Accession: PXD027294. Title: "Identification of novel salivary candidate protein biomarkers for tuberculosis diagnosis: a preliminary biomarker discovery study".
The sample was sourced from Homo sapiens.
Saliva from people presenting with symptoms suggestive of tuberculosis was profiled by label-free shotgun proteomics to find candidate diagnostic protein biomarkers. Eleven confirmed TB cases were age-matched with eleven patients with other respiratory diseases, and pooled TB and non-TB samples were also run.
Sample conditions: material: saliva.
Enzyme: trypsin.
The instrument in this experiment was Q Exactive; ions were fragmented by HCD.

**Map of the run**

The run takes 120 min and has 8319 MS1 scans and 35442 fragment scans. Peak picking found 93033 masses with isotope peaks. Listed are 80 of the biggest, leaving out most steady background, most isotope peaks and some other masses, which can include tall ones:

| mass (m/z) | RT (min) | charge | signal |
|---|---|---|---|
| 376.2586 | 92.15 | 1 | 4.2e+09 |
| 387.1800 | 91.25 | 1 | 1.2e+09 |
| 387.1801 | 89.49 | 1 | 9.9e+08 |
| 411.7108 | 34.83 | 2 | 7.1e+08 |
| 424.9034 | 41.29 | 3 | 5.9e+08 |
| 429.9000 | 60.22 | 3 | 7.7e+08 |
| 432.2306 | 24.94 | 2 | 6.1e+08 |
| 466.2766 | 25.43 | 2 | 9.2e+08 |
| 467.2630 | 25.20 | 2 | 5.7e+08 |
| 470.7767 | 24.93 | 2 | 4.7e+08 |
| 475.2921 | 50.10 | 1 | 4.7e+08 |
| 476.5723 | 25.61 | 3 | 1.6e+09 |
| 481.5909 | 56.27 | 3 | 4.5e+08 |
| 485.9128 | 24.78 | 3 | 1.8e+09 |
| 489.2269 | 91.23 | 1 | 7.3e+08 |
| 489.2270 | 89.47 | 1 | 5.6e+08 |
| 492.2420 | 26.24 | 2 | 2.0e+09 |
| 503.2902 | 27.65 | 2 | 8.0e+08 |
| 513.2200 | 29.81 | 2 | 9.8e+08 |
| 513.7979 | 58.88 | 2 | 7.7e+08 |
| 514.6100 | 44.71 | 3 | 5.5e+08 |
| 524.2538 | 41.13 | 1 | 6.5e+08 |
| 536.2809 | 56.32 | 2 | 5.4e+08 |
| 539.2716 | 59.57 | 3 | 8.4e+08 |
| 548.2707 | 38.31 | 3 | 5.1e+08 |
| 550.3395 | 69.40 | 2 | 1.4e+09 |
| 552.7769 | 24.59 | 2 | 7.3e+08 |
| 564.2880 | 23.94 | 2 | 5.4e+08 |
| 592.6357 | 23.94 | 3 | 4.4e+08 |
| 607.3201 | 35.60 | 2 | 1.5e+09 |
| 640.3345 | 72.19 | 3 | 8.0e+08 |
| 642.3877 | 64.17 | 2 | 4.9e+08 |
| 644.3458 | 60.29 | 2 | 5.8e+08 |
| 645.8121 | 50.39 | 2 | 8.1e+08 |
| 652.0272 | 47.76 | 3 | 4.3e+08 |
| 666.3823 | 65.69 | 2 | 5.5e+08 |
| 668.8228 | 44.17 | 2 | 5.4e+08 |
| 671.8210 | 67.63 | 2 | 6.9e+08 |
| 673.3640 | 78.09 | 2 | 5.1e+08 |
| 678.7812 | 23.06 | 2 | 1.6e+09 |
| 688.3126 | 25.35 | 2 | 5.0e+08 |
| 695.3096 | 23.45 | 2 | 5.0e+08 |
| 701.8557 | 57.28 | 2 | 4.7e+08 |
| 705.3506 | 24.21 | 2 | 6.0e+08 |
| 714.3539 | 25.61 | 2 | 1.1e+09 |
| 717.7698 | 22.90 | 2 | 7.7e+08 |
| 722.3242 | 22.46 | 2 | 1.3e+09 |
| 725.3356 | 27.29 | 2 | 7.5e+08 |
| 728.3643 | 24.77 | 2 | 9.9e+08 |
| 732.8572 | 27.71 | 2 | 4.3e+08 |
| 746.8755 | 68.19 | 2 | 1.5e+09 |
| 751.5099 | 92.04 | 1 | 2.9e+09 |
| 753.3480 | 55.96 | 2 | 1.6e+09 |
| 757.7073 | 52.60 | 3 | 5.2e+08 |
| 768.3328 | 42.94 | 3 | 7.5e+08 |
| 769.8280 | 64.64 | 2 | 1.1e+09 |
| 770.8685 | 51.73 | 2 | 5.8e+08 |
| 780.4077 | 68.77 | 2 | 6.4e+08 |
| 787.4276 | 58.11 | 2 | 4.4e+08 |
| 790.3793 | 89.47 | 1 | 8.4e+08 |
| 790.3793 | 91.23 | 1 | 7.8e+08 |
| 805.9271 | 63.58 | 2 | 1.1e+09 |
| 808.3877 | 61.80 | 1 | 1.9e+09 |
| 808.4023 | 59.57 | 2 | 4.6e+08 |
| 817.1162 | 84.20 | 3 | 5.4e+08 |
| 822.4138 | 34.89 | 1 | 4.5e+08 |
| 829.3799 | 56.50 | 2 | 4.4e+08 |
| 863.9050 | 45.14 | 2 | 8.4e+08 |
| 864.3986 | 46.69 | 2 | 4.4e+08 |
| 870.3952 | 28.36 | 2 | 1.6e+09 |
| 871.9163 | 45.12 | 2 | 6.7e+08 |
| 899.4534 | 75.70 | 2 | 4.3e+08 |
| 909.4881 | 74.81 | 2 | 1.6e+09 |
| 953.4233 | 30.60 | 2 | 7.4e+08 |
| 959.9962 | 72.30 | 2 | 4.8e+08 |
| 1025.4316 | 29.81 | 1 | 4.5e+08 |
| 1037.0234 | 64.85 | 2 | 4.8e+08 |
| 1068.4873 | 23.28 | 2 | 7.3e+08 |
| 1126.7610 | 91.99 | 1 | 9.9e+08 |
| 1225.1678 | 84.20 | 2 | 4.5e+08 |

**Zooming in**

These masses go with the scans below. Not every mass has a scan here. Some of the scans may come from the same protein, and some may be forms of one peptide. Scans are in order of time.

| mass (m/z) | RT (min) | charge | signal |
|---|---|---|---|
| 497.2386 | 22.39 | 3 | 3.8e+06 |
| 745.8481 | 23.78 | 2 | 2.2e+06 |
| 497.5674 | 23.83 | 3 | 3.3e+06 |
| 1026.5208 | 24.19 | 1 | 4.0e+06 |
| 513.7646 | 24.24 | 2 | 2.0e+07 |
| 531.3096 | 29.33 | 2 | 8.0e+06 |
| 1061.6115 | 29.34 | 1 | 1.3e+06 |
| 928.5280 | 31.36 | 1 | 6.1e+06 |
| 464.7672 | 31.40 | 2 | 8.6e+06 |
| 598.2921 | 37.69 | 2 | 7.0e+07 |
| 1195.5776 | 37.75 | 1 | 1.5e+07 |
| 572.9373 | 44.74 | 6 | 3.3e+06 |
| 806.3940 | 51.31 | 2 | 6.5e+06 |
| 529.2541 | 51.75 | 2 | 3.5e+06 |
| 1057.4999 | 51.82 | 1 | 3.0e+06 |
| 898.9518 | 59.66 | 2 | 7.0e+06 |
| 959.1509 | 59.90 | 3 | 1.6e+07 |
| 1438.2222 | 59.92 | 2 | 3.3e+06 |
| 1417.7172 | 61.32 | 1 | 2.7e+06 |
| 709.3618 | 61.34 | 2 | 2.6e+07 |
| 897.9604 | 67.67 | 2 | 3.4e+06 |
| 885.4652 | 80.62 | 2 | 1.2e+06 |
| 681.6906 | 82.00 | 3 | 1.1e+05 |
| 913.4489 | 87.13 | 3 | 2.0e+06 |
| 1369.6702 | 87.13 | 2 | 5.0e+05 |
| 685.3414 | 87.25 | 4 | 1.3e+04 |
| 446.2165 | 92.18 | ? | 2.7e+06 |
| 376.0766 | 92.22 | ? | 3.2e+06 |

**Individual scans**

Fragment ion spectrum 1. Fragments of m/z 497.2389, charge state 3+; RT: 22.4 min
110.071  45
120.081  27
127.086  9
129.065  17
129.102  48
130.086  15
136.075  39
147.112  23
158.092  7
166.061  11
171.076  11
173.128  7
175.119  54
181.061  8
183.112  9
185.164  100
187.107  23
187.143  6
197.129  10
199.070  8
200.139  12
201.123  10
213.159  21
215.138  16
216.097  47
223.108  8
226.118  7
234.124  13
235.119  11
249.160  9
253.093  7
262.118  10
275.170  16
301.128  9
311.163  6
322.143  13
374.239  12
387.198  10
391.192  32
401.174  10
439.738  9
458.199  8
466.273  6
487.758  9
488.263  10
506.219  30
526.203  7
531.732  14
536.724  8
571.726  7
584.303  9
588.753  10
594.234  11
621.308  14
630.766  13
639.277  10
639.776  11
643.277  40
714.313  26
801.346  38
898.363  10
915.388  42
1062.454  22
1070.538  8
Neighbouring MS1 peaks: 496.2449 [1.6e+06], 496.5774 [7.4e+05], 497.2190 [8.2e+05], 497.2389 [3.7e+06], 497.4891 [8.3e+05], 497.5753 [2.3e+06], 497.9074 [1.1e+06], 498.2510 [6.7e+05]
Fragment annotation:
175.119 y1
391.192 y3
506.219 y4
643.277 y5
322.143 y5^2
714.313 y6
801.346 y7
401.174 y7^2
915.388 y8
458.199 y8^2
1062.454 y9
531.732 y9^2
588.753 y10^2
639.277 y11^2
213.159 b2
158.092 y1-NH3
898.363 y8-NH3
630.766 y11-NH3^2
185.164 a2
187.143 int IT-CO
197.129 int IT-H2O
215.138 int IT
216.097 int TN
234.124 int NF-CO
253.093 int HD
262.118 int NF
110.071 imm(H)
120.081 imm(F)
639.776 y11^2+i
Suggested sequence: VITNFNSAHDTDR
Estimated confidence: 0.99
Alternatives: none close
Source protein: Protein-glutamine gamma-glutamyltransferase E (TGM3, Q08188)

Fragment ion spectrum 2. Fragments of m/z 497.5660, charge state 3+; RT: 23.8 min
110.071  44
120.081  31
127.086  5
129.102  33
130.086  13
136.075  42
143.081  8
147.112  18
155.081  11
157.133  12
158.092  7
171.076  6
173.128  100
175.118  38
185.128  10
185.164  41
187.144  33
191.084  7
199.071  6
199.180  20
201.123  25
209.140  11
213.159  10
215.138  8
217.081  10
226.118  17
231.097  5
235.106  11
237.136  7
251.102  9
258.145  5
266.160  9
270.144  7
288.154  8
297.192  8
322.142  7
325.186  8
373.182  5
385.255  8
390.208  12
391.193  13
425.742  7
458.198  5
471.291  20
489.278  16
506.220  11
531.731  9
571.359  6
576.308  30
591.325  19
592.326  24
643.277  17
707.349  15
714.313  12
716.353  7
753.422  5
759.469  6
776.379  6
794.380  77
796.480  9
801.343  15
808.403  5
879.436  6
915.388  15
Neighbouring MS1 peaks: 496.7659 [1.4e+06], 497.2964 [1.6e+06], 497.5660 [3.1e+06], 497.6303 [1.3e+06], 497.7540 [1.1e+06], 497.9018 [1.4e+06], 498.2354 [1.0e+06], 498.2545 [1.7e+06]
Compared with scan 1, this peptide measures about 0.98 Da heavier. Recurring here: that scan's y4, y5, y5^2, y6, y7, y8, y8^2 and y9^2.
Fragment annotation:
175.118 y1
391.193 y3
506.220 y4
643.277 y5
322.142 y5^2
714.313 y6
801.343 y7
915.388 y8
458.198 y8^2
531.731 y9^2
213.159 b2
158.092 y1-NH3
373.182 y3-H2O
185.164 a2
110.071 imm(H)
120.081 imm(F)
Suggested sequence: VITN[Deamidated]FNSAHDTDR
Estimated confidence: 0.95
Alternatives: none close
Source protein: Protein-glutamine gamma-glutamyltransferase E (TGM3, Q08188)

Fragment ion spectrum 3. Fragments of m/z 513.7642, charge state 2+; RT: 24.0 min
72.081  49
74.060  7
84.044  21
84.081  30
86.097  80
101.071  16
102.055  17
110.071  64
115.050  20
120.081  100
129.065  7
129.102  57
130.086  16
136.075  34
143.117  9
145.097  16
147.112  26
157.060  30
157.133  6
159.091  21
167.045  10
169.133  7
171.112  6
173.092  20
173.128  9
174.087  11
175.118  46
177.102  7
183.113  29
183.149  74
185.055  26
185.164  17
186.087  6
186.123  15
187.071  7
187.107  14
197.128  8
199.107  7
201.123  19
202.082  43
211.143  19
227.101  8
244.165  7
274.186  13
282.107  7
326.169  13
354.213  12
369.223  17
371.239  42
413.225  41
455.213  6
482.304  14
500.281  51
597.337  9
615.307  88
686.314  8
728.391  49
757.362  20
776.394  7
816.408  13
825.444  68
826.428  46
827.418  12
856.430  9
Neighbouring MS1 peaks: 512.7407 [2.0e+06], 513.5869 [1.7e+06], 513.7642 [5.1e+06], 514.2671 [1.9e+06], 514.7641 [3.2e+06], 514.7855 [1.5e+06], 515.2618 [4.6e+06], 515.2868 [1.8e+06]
Fragment annotation:
175.118 y1
274.186 y2
371.239 y3
500.281 y4
615.307 y5
728.391 y6
825.444 y7
413.225 y7^2
202.082 b2
354.213 y3-NH3
185.055 b2-NH3
282.107 b3-NH3
174.087 a2
326.169 int PLD
455.213 int PLDE
72.081 imm(V)
84.044 imm(E-H2O)
86.097 imm(L/I)
102.055 imm(E)
Suggested sequence: SNPLDEPVR
Estimated confidence: 0.99
Alternatives: none close
Source protein: Protein-glutamine gamma-glutamyltransferase E (TGM3, Q08188)

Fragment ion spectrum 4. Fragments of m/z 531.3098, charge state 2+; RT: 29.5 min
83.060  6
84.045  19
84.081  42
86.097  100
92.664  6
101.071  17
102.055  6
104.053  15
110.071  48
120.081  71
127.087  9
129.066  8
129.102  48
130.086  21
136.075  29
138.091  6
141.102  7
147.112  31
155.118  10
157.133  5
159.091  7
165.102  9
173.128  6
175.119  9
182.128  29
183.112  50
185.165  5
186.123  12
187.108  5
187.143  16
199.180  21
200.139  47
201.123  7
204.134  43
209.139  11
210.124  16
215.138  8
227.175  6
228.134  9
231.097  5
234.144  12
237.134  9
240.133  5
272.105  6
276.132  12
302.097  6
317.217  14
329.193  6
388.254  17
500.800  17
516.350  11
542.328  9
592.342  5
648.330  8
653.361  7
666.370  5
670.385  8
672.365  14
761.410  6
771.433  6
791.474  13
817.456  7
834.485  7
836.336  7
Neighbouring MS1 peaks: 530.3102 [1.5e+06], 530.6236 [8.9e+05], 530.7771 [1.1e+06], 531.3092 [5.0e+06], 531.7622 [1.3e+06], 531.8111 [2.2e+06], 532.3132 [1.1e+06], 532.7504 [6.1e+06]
Fragment annotation:
147.112 y1
204.134 y2
317.217 y3
388.254 y4
834.485 y7
228.134 b2
129.102 y1-H2O
130.086 y1-NH3
186.123 y2-H2O
187.108 y2-NH3
542.328 y5-NH3
670.385 y6-NH3
817.456 y7-NH3
210.124 b2-H2O
101.071 a1
200.139 a2
276.132 int FQ
84.045 imm(Q-NH3)
84.081 imm(K-NH3)
86.097 imm(L/I)
120.081 imm(F)
Suggested sequence: QVFQK[Carbamyl]ALGK
Estimated confidence: 0.85
Alternatives: something else (prob. 0.15)
Source protein: Protein-glutamine gamma-glutamyltransferase E (TGM3, Q08188)

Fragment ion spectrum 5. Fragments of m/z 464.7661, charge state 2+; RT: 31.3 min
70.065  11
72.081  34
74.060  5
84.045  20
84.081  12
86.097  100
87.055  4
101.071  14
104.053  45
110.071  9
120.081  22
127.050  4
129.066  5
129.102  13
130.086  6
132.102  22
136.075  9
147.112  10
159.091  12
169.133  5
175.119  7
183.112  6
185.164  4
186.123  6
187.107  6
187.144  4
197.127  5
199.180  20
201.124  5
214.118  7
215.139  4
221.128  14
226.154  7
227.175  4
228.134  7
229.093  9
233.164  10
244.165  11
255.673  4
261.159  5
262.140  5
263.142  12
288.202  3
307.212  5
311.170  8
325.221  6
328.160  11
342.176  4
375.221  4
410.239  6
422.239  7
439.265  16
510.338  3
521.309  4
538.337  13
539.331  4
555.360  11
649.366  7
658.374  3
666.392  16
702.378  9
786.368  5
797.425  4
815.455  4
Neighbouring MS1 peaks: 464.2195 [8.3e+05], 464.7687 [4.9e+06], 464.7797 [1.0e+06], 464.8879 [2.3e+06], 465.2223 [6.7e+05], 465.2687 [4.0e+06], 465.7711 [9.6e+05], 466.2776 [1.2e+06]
Fragment annotation:
132.102 y1
263.142 y2
226.154 b2
325.221 b3
439.265 b4
538.337 b5
666.392 b6
797.425 b7
307.212 b3-H2O
422.239 b4-NH3
521.309 b5-NH3
261.159 b5-NH3^2
649.366 b6-NH3
510.338 a5
169.133 int PV-CO
186.123 int VN-CO
197.127 int PV
214.118 int VN
228.134 int VQ
311.170 int PVN
342.176 int NVQ
410.239 int PVNV
70.065 imm(P)
72.081 imm(V)
84.045 imm(Q-NH3)
84.081 imm(K-NH3)
86.097 imm(L/I)
87.055 imm(N)
101.071 imm(Q)
104.053 imm(M)
Suggested sequence: KPVNVQML
Estimated confidence: 0.99
Alternatives: none close
Source protein: Protein-glutamine gamma-glutamyltransferase E (TGM3, Q08188)

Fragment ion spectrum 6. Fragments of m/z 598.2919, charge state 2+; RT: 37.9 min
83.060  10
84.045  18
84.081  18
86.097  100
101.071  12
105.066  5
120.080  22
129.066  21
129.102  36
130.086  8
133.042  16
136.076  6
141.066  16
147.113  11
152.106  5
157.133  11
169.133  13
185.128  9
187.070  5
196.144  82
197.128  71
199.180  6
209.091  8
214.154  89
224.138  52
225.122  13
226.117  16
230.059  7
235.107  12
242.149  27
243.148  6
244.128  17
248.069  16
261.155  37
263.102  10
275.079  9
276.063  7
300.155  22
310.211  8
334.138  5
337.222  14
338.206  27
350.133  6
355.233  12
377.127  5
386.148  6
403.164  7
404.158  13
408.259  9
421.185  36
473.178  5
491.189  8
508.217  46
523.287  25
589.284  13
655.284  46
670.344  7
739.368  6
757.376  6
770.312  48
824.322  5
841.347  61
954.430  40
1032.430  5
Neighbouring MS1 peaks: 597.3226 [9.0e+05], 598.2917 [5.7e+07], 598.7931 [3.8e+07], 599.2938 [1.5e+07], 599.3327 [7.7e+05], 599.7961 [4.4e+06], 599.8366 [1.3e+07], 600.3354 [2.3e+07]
Fragment annotation:
147.113 y1
261.155 y2
421.185 y3
508.217 y4
655.284 y5
770.312 y6
841.347 y7
954.430 y8
242.149 b2
355.233 b3
129.102 y1-H2O
130.086 y1-NH3
244.128 y2-NH3
404.158 y3-NH3
491.189 y4-NH3
824.322 y7-NH3
224.138 b2-H2O
225.122 b2-NH3
337.222 b3-H2O
338.206 b3-NH3
408.259 b4-H2O
523.287 b5-H2O
101.071 a1
214.154 a2
589.284 parent-H2O^2
157.133 int LA-CO
185.128 int LA
187.070 int AD
230.059 int SC[Carbamidomethyl]-H2O
235.107 int FS
248.069 int SC[Carbamidomethyl]
263.102 int DF
275.079 int C[Carbamidomethyl]N
300.155 int LAD
334.138 int ADF
350.133 int DFS
84.045 imm(Q-NH3)
84.081 imm(K-NH3)
86.097 imm(L/I)
120.080 imm(F)
133.042 imm(C(cam))
Suggested sequence: QLLADFSC[Carbamidomethyl]NK
Estimated confidence: 0.99
Alternatives: none close
Source protein: Protein-glutamine gamma-glutamyltransferase E (TGM3, Q08188)

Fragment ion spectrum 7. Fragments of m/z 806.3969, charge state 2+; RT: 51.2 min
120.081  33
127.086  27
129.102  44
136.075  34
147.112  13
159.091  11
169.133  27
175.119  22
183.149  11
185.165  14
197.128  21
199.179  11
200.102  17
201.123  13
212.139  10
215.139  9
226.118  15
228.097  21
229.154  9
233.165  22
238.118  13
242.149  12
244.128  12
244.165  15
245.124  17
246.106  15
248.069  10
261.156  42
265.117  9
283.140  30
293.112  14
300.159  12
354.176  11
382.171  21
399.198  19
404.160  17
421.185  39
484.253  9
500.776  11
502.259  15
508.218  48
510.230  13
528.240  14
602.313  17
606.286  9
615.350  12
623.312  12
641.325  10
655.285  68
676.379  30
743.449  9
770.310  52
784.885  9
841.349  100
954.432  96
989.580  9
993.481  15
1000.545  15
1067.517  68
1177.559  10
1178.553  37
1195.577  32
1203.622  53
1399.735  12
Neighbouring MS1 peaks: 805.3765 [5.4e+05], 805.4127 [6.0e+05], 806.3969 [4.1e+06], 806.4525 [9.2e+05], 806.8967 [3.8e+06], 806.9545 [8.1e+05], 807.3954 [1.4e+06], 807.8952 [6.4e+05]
Compared with scan 6, the neutral mass is about 416.21 Da heavier. The peaks in common include scan 6's y1, y2, y3, y4, y5, y6, y7 and y8.
Fragment annotation:
147.112 y1
261.156 y2
421.185 y3
508.218 y4
655.285 y5
770.310 y6
841.349 y7
954.432 y8
1067.517 y9
1195.577 y10
246.106 b3
129.102 y1-H2O
244.128 y2-NH3
404.160 y3-NH3
1177.559 y10-H2O
1178.553 y10-NH3
228.097 b3-H2O
399.198 b4-H2O
528.240 b5-NH3
641.325 b6-NH3
242.149 int QL
248.069 int SC[Carbamidomethyl]
120.081 imm(F)
Suggested sequence: SGTK[Carbamyl]QLLADFSC[Carbamidomethyl]NK
Estimated confidence: 0.90
Alternatives: none close
Source protein: Protein-glutamine gamma-glutamyltransferase E (TGM3, Q08188)

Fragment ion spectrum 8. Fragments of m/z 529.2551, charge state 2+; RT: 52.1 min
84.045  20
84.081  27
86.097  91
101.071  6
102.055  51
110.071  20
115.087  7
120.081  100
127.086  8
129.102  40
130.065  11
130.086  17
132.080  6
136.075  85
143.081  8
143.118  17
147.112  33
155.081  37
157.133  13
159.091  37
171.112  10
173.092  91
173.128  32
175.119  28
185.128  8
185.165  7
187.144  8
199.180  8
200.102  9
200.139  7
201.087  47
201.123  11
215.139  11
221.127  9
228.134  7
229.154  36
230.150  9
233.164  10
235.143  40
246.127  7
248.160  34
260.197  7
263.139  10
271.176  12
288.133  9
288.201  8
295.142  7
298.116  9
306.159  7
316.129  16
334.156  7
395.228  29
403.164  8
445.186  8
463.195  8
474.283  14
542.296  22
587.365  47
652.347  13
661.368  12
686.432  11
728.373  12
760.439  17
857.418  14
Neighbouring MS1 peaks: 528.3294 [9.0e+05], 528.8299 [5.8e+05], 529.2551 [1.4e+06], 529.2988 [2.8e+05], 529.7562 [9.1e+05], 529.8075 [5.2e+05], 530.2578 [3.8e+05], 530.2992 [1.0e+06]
Fragment annotation:
147.112 y1
248.160 y2
395.228 y3
542.296 y4
728.373 y5
857.418 y6
201.087 b2
129.102 y1-H2O
130.086 y1-NH3
230.150 y2-H2O
263.139 y4-NH3^2
173.092 a2
445.186 int EWF-H2O
463.195 int EWF
84.045 imm(E-H2O)
84.081 imm(K-NH3)
102.055 imm(E)
120.081 imm(F)
159.091 imm(W)
Suggested sequence: AEEWFFTK
Estimated confidence: 0.99
Alternatives: none close
Source protein: Keratin, type I cytoskeletal 14 (KRT14, P02533) (or a close relative), a common contaminant

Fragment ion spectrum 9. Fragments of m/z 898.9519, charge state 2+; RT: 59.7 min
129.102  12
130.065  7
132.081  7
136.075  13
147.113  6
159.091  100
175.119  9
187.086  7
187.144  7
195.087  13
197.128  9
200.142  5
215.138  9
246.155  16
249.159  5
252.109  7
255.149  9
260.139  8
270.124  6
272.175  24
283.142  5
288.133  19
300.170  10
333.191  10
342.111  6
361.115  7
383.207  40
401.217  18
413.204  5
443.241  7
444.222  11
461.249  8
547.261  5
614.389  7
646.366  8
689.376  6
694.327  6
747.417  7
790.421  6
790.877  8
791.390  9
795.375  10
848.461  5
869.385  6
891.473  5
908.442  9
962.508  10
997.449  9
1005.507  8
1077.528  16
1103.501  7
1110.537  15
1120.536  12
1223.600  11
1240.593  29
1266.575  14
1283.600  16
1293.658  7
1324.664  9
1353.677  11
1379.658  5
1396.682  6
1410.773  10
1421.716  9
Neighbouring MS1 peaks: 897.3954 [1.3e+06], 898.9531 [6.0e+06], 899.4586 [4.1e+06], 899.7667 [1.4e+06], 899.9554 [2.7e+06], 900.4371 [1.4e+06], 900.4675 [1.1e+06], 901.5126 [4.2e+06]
Fragment annotation: none
Suggested sequence: unassigned

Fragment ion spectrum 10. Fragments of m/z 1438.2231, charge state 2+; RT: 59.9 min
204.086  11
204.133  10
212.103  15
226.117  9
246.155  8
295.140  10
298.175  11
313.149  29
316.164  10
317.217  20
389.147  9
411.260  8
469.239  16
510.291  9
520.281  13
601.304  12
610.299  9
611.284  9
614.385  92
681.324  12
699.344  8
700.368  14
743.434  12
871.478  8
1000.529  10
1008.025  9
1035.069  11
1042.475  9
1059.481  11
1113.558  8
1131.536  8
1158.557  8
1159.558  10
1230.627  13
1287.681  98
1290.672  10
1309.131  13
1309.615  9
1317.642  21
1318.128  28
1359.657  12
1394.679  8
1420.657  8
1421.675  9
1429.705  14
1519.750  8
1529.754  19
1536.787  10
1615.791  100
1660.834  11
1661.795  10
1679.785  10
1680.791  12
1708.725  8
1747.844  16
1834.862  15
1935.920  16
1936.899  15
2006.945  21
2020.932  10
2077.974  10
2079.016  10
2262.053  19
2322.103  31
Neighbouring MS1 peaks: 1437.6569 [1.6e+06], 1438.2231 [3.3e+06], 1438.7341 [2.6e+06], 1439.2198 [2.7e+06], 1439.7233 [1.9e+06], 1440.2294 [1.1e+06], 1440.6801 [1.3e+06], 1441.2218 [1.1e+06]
Fragment annotation:
204.133 y2
317.217 y3
614.385 y6
743.434 y7
871.478 y8
1000.529 y9
1230.627 y11
1359.657 y12
1529.754 y14
1660.834 y15
1747.844 y16
1834.862 y17
1935.920 y18
2006.945 y19
2077.974 y20
2322.103 y22
1317.642 y25^2
2262.053 b21
1131.536 b21^2
1309.131 y25-NH3^2
1429.705 parent-NH3^2
295.140 int PNT-H2O
298.175 int PSI
313.149 int PNT
316.164 int PFA
411.260 int PSII
Suggested sequence: LKPNTPFAATSSMGLETEEQEPSIIGK
Estimated confidence: 0.99
Alternatives: none close
Source protein: Protein-glutamine gamma-glutamyltransferase E (TGM3, Q08188)

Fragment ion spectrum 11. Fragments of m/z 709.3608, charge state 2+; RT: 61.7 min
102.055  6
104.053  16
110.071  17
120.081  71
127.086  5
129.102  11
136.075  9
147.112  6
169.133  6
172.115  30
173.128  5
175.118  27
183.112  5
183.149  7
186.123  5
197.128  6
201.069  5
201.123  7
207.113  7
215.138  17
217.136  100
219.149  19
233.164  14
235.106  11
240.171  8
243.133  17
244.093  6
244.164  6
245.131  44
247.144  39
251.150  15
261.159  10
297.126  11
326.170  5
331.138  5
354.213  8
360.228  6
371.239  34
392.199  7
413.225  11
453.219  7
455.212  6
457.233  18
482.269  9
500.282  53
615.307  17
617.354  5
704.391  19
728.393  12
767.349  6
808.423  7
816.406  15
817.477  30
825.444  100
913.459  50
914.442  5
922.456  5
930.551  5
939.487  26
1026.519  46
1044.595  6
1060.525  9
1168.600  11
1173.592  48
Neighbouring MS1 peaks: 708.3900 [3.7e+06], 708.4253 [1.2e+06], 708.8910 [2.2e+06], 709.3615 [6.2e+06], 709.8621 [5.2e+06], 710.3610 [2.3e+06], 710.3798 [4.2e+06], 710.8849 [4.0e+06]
Compared with scan 3, the neutral mass is about 391.19 Da heavier. The peaks in common include scan 3's y1, y3, y4, y5, y6, y7 and y7^2.
Fragment annotation:
175.118 y1
371.239 y3
500.282 y4
615.307 y5
728.393 y6
825.444 y7
413.225 y7^2
939.487 y8
1026.519 y9
1173.592 y10
245.131 b2
392.199 b3
354.213 y3-NH3
482.269 y4-H2O
808.423 y7-NH3
922.456 y8-NH3
217.136 a2
169.133 int PV-CO
197.128 int PV
207.113 int FS-CO
233.164 int LF-CO
235.106 int FS
261.159 int LF
326.170 int PLD
455.212 int PLDE
102.055 imm(E)
104.053 imm(M)
120.081 imm(F)
Suggested sequence: MLFSNPLDEPVR
Estimated confidence: 0.99
Alternatives: none close
Source protein: Protein-glutamine gamma-glutamyltransferase E (TGM3, Q08188)

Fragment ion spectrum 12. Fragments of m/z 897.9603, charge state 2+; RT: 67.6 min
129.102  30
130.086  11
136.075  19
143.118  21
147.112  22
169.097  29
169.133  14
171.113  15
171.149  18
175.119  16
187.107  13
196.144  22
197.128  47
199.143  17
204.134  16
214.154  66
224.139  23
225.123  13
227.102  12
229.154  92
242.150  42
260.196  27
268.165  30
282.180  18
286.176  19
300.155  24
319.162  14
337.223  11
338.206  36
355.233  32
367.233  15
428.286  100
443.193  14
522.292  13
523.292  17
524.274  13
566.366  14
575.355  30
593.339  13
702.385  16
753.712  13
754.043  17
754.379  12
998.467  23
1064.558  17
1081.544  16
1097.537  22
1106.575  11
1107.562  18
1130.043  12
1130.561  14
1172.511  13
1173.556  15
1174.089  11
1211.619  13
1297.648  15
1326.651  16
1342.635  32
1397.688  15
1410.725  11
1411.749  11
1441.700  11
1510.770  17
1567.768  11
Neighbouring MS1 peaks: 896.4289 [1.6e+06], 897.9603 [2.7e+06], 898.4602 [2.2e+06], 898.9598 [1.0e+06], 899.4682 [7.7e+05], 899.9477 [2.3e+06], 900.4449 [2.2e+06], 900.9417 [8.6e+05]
Fragment annotation: none
Suggested sequence: unidentified

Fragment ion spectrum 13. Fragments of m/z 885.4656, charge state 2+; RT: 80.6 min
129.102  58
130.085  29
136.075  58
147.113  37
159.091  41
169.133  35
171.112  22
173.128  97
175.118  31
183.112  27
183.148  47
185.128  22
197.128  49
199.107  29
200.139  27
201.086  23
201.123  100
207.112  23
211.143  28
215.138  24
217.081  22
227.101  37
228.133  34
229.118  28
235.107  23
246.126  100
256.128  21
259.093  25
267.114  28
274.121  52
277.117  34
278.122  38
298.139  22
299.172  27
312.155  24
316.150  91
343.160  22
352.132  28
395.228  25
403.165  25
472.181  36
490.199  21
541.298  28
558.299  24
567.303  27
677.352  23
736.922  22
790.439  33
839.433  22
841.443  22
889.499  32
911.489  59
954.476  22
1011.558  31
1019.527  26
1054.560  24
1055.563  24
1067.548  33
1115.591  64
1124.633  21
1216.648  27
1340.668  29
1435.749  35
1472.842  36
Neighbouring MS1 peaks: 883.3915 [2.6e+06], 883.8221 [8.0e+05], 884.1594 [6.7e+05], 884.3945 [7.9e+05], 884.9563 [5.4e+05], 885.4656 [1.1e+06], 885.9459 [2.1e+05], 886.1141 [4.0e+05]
Fragment annotation: none
Suggested sequence: no confident match

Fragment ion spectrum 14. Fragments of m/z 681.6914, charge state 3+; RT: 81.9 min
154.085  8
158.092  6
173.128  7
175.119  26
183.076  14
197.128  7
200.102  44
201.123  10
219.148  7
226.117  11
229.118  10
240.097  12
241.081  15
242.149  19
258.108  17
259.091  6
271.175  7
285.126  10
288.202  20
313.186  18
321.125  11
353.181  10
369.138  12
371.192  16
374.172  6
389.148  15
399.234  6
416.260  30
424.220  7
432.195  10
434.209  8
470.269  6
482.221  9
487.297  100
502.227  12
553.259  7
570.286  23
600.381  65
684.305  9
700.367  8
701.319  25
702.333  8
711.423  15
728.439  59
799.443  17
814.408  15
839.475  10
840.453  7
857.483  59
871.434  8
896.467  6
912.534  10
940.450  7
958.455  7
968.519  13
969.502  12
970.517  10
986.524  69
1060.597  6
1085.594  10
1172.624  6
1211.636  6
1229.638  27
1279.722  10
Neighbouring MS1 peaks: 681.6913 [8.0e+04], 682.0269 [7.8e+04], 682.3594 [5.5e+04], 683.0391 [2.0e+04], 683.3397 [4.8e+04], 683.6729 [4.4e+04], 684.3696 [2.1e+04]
Fragment annotation:
175.119 y1
288.202 y2
416.260 y3
487.297 y4
600.381 y5
728.439 y6
857.483 y7
986.524 y8
1085.594 y9
1172.624 y10
1229.638 y11
200.102 b2
313.186 b3
570.286 b5
701.319 b6
814.408 b7
871.434 b8
958.455 b9
158.092 y1-NH3
271.175 y2-NH3
399.234 y3-NH3
470.269 y4-NH3
839.475 y7-H2O
840.453 y7-NH3
968.519 y8-H2O
969.502 y8-NH3
1211.636 y11-H2O
183.076 b2-NH3
424.220 b4-NH3
553.259 b5-NH3
684.305 b6-NH3
940.450 b9-H2O
201.123 int VE-CO
229.118 int VE
240.097 int QE-H2O
241.081 int EE-H2O
242.149 int QI
258.108 int QE
259.091 int EE
353.181 int IQE-H2O
371.192 int IQE
374.172 int EMI
389.148 int QEM
Suggested sequence: AQIQEMIGSVEEQLAQLR
Estimated confidence: 0.99
Alternatives: none close
Source protein: Keratin, type I cytoskeletal 14 (KRT14, P02533) (or a close relative), a common contaminant

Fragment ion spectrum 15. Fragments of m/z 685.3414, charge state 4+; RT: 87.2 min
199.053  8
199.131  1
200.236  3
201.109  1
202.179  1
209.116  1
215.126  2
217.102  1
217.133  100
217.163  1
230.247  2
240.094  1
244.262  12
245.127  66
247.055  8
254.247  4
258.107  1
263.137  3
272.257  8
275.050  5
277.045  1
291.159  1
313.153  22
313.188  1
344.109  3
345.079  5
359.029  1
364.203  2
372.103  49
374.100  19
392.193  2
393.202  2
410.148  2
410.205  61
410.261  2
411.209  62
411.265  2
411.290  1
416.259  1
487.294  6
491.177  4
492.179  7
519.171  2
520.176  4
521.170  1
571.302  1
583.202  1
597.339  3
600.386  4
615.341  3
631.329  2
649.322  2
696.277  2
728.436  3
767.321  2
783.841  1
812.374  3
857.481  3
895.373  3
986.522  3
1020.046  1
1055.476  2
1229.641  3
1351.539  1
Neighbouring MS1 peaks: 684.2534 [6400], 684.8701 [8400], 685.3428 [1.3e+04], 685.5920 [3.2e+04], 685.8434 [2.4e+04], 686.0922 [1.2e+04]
Against scan 14, the neutral mass is about 695.28 Da heavier. Recurring here: that scan's y3, y4, y5, y6, y7, y8 and y11. Shifted by that mass: scan 14's b2 to 895.373 (b7 here).
Fragment annotation:
416.259 y3
487.294 y4
600.386 y5
728.436 y6
857.481 y7
986.522 y8
1229.641 y11
583.202 b4
696.277 b5
767.321 b6
895.373 b7
Suggested sequence: YC[Carbamidomethyl]MQLAQIQEMIGSVEEQLAQLR
Estimated confidence: 0.90
Alternatives: none close
Source protein: Keratin, type I cytoskeletal 14 (KRT14, P02533) (or a close relative), a common contaminant

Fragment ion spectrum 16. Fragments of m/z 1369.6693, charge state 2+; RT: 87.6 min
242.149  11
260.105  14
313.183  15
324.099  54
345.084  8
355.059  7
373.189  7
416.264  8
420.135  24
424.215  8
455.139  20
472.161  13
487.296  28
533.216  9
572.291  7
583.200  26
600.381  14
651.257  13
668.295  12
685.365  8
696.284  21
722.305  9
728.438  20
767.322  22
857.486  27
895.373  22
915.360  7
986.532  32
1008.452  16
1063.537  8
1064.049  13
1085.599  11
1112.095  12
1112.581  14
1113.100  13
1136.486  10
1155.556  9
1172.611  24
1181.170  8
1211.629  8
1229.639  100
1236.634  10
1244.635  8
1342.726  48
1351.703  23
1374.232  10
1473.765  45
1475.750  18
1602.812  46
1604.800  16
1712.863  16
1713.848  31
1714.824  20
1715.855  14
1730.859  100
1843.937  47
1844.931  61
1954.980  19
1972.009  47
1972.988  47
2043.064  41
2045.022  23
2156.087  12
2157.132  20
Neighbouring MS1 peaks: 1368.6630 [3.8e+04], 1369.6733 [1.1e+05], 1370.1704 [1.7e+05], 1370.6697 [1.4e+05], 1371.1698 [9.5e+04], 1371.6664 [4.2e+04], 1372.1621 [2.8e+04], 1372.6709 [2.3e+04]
Same neutral mass as scan 15, in a different charge state and at about the same time. The peaks in common include scan 15's b7, y3, y4, y5, y6, y7, y8 and y11.
Fragment annotation:
416.264 y3
487.296 y4
600.381 y5
728.438 y6
857.486 y7
986.532 y8
1085.599 y9
1172.611 y10
1229.639 y11
1342.726 y12
1473.765 y13
1602.812 y14
1730.859 y15
1843.937 y16
1972.009 y17
2043.064 y18
324.099 b2
455.139 b3
583.200 b4
696.284 b5
767.322 b6
895.373 b7
1008.452 b8
1211.629 y11-H2O
1712.863 y15-H2O
1713.848 y15-NH3
1954.980 y17-NH3
242.149 int QL
260.105 int MQ
313.183 int QLA
373.189 int MQL
420.135 int C[Carbamidomethyl]MQ
533.216 int C[Carbamidomethyl]MQL
1844.931 y16+i
Suggested sequence: YC[Carbamidomethyl]MQLAQIQEMIGSVEEQLAQLR
Estimated confidence: 0.99
Alternatives: none close
Source protein: Keratin, type I cytoskeletal 14 (KRT14, P02533) (or a close relative), a common contaminant

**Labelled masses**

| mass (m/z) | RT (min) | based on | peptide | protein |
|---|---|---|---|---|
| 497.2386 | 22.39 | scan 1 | VITNFNSAHDTDR | TGM3 |
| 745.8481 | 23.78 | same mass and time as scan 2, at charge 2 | VITN[Deamidated]FNSAHDTDR | TGM3 |
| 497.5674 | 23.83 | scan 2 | VITN[Deamidated]FNSAHDTDR | TGM3 |
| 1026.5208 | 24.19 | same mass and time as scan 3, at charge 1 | SNPLDEPVR | TGM3 |
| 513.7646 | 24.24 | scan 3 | SNPLDEPVR | TGM3 |
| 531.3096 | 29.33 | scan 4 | QVFQK[Carbamyl]ALGK | TGM3 |
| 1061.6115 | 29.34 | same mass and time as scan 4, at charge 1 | QVFQK[Carbamyl]ALGK | TGM3 |
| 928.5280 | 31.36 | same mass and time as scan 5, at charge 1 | KPVNVQML | TGM3 |
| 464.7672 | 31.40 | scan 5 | KPVNVQML | TGM3 |
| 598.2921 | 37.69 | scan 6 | QLLADFSC[Carbamidomethyl]NK | TGM3 |
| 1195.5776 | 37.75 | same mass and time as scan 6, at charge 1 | QLLADFSC[Carbamidomethyl]NK | TGM3 |
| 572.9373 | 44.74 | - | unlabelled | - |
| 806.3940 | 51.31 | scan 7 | SGTK[Carbamyl]QLLADFSC[Carbamidomethyl]NK | TGM3 |
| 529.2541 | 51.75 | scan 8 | AEEWFFTK | KRT14 (or a close relative), a contaminant |
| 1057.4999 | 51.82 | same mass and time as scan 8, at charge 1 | AEEWFFTK | KRT14 (or a close relative), a contaminant |
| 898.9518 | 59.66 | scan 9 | unlabelled | - |
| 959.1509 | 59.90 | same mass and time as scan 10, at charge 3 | LKPNTPFAATSSMGLETEEQEPSIIGK | TGM3 |
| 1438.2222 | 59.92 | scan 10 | LKPNTPFAATSSMGLETEEQEPSIIGK | TGM3 |
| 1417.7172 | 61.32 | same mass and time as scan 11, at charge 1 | MLFSNPLDEPVR | TGM3 |
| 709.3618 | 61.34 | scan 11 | MLFSNPLDEPVR | TGM3 |
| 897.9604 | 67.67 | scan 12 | unlabelled | - |
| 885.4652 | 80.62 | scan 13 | unlabelled | - |
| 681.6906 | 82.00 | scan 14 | AQIQEMIGSVEEQLAQLR | KRT14 (or a close relative), a contaminant |
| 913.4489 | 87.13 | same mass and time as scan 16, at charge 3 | YC[Carbamidomethyl]MQLAQIQEMIGSVEEQLAQLR | KRT14 (or a close relative), a contaminant |
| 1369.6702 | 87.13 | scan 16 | YC[Carbamidomethyl]MQLAQIQEMIGSVEEQLAQLR | KRT14 (or a close relative), a contaminant |
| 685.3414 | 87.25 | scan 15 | YC[Carbamidomethyl]MQLAQIQEMIGSVEEQLAQLR | KRT14 (or a close relative), a contaminant |
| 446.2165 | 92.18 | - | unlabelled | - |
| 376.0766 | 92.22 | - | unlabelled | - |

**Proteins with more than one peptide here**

- Scans 1, 2, 3, 4, 5, 6, 7, 10 and 11: 8 peptides of Protein-glutamine gamma-glutamyltransferase E (TGM3, Q08188). These scans cover residues 293-305, 451-486, 609-626 and 666-679 of its 693 residues.
- Scans 8, 14, 15 and 16: 3 peptides of Keratin, type I cytoskeletal 14 (KRT14, P02533), a common contaminant. These scans cover residues 302-309 and 366-388 of its 472 residues.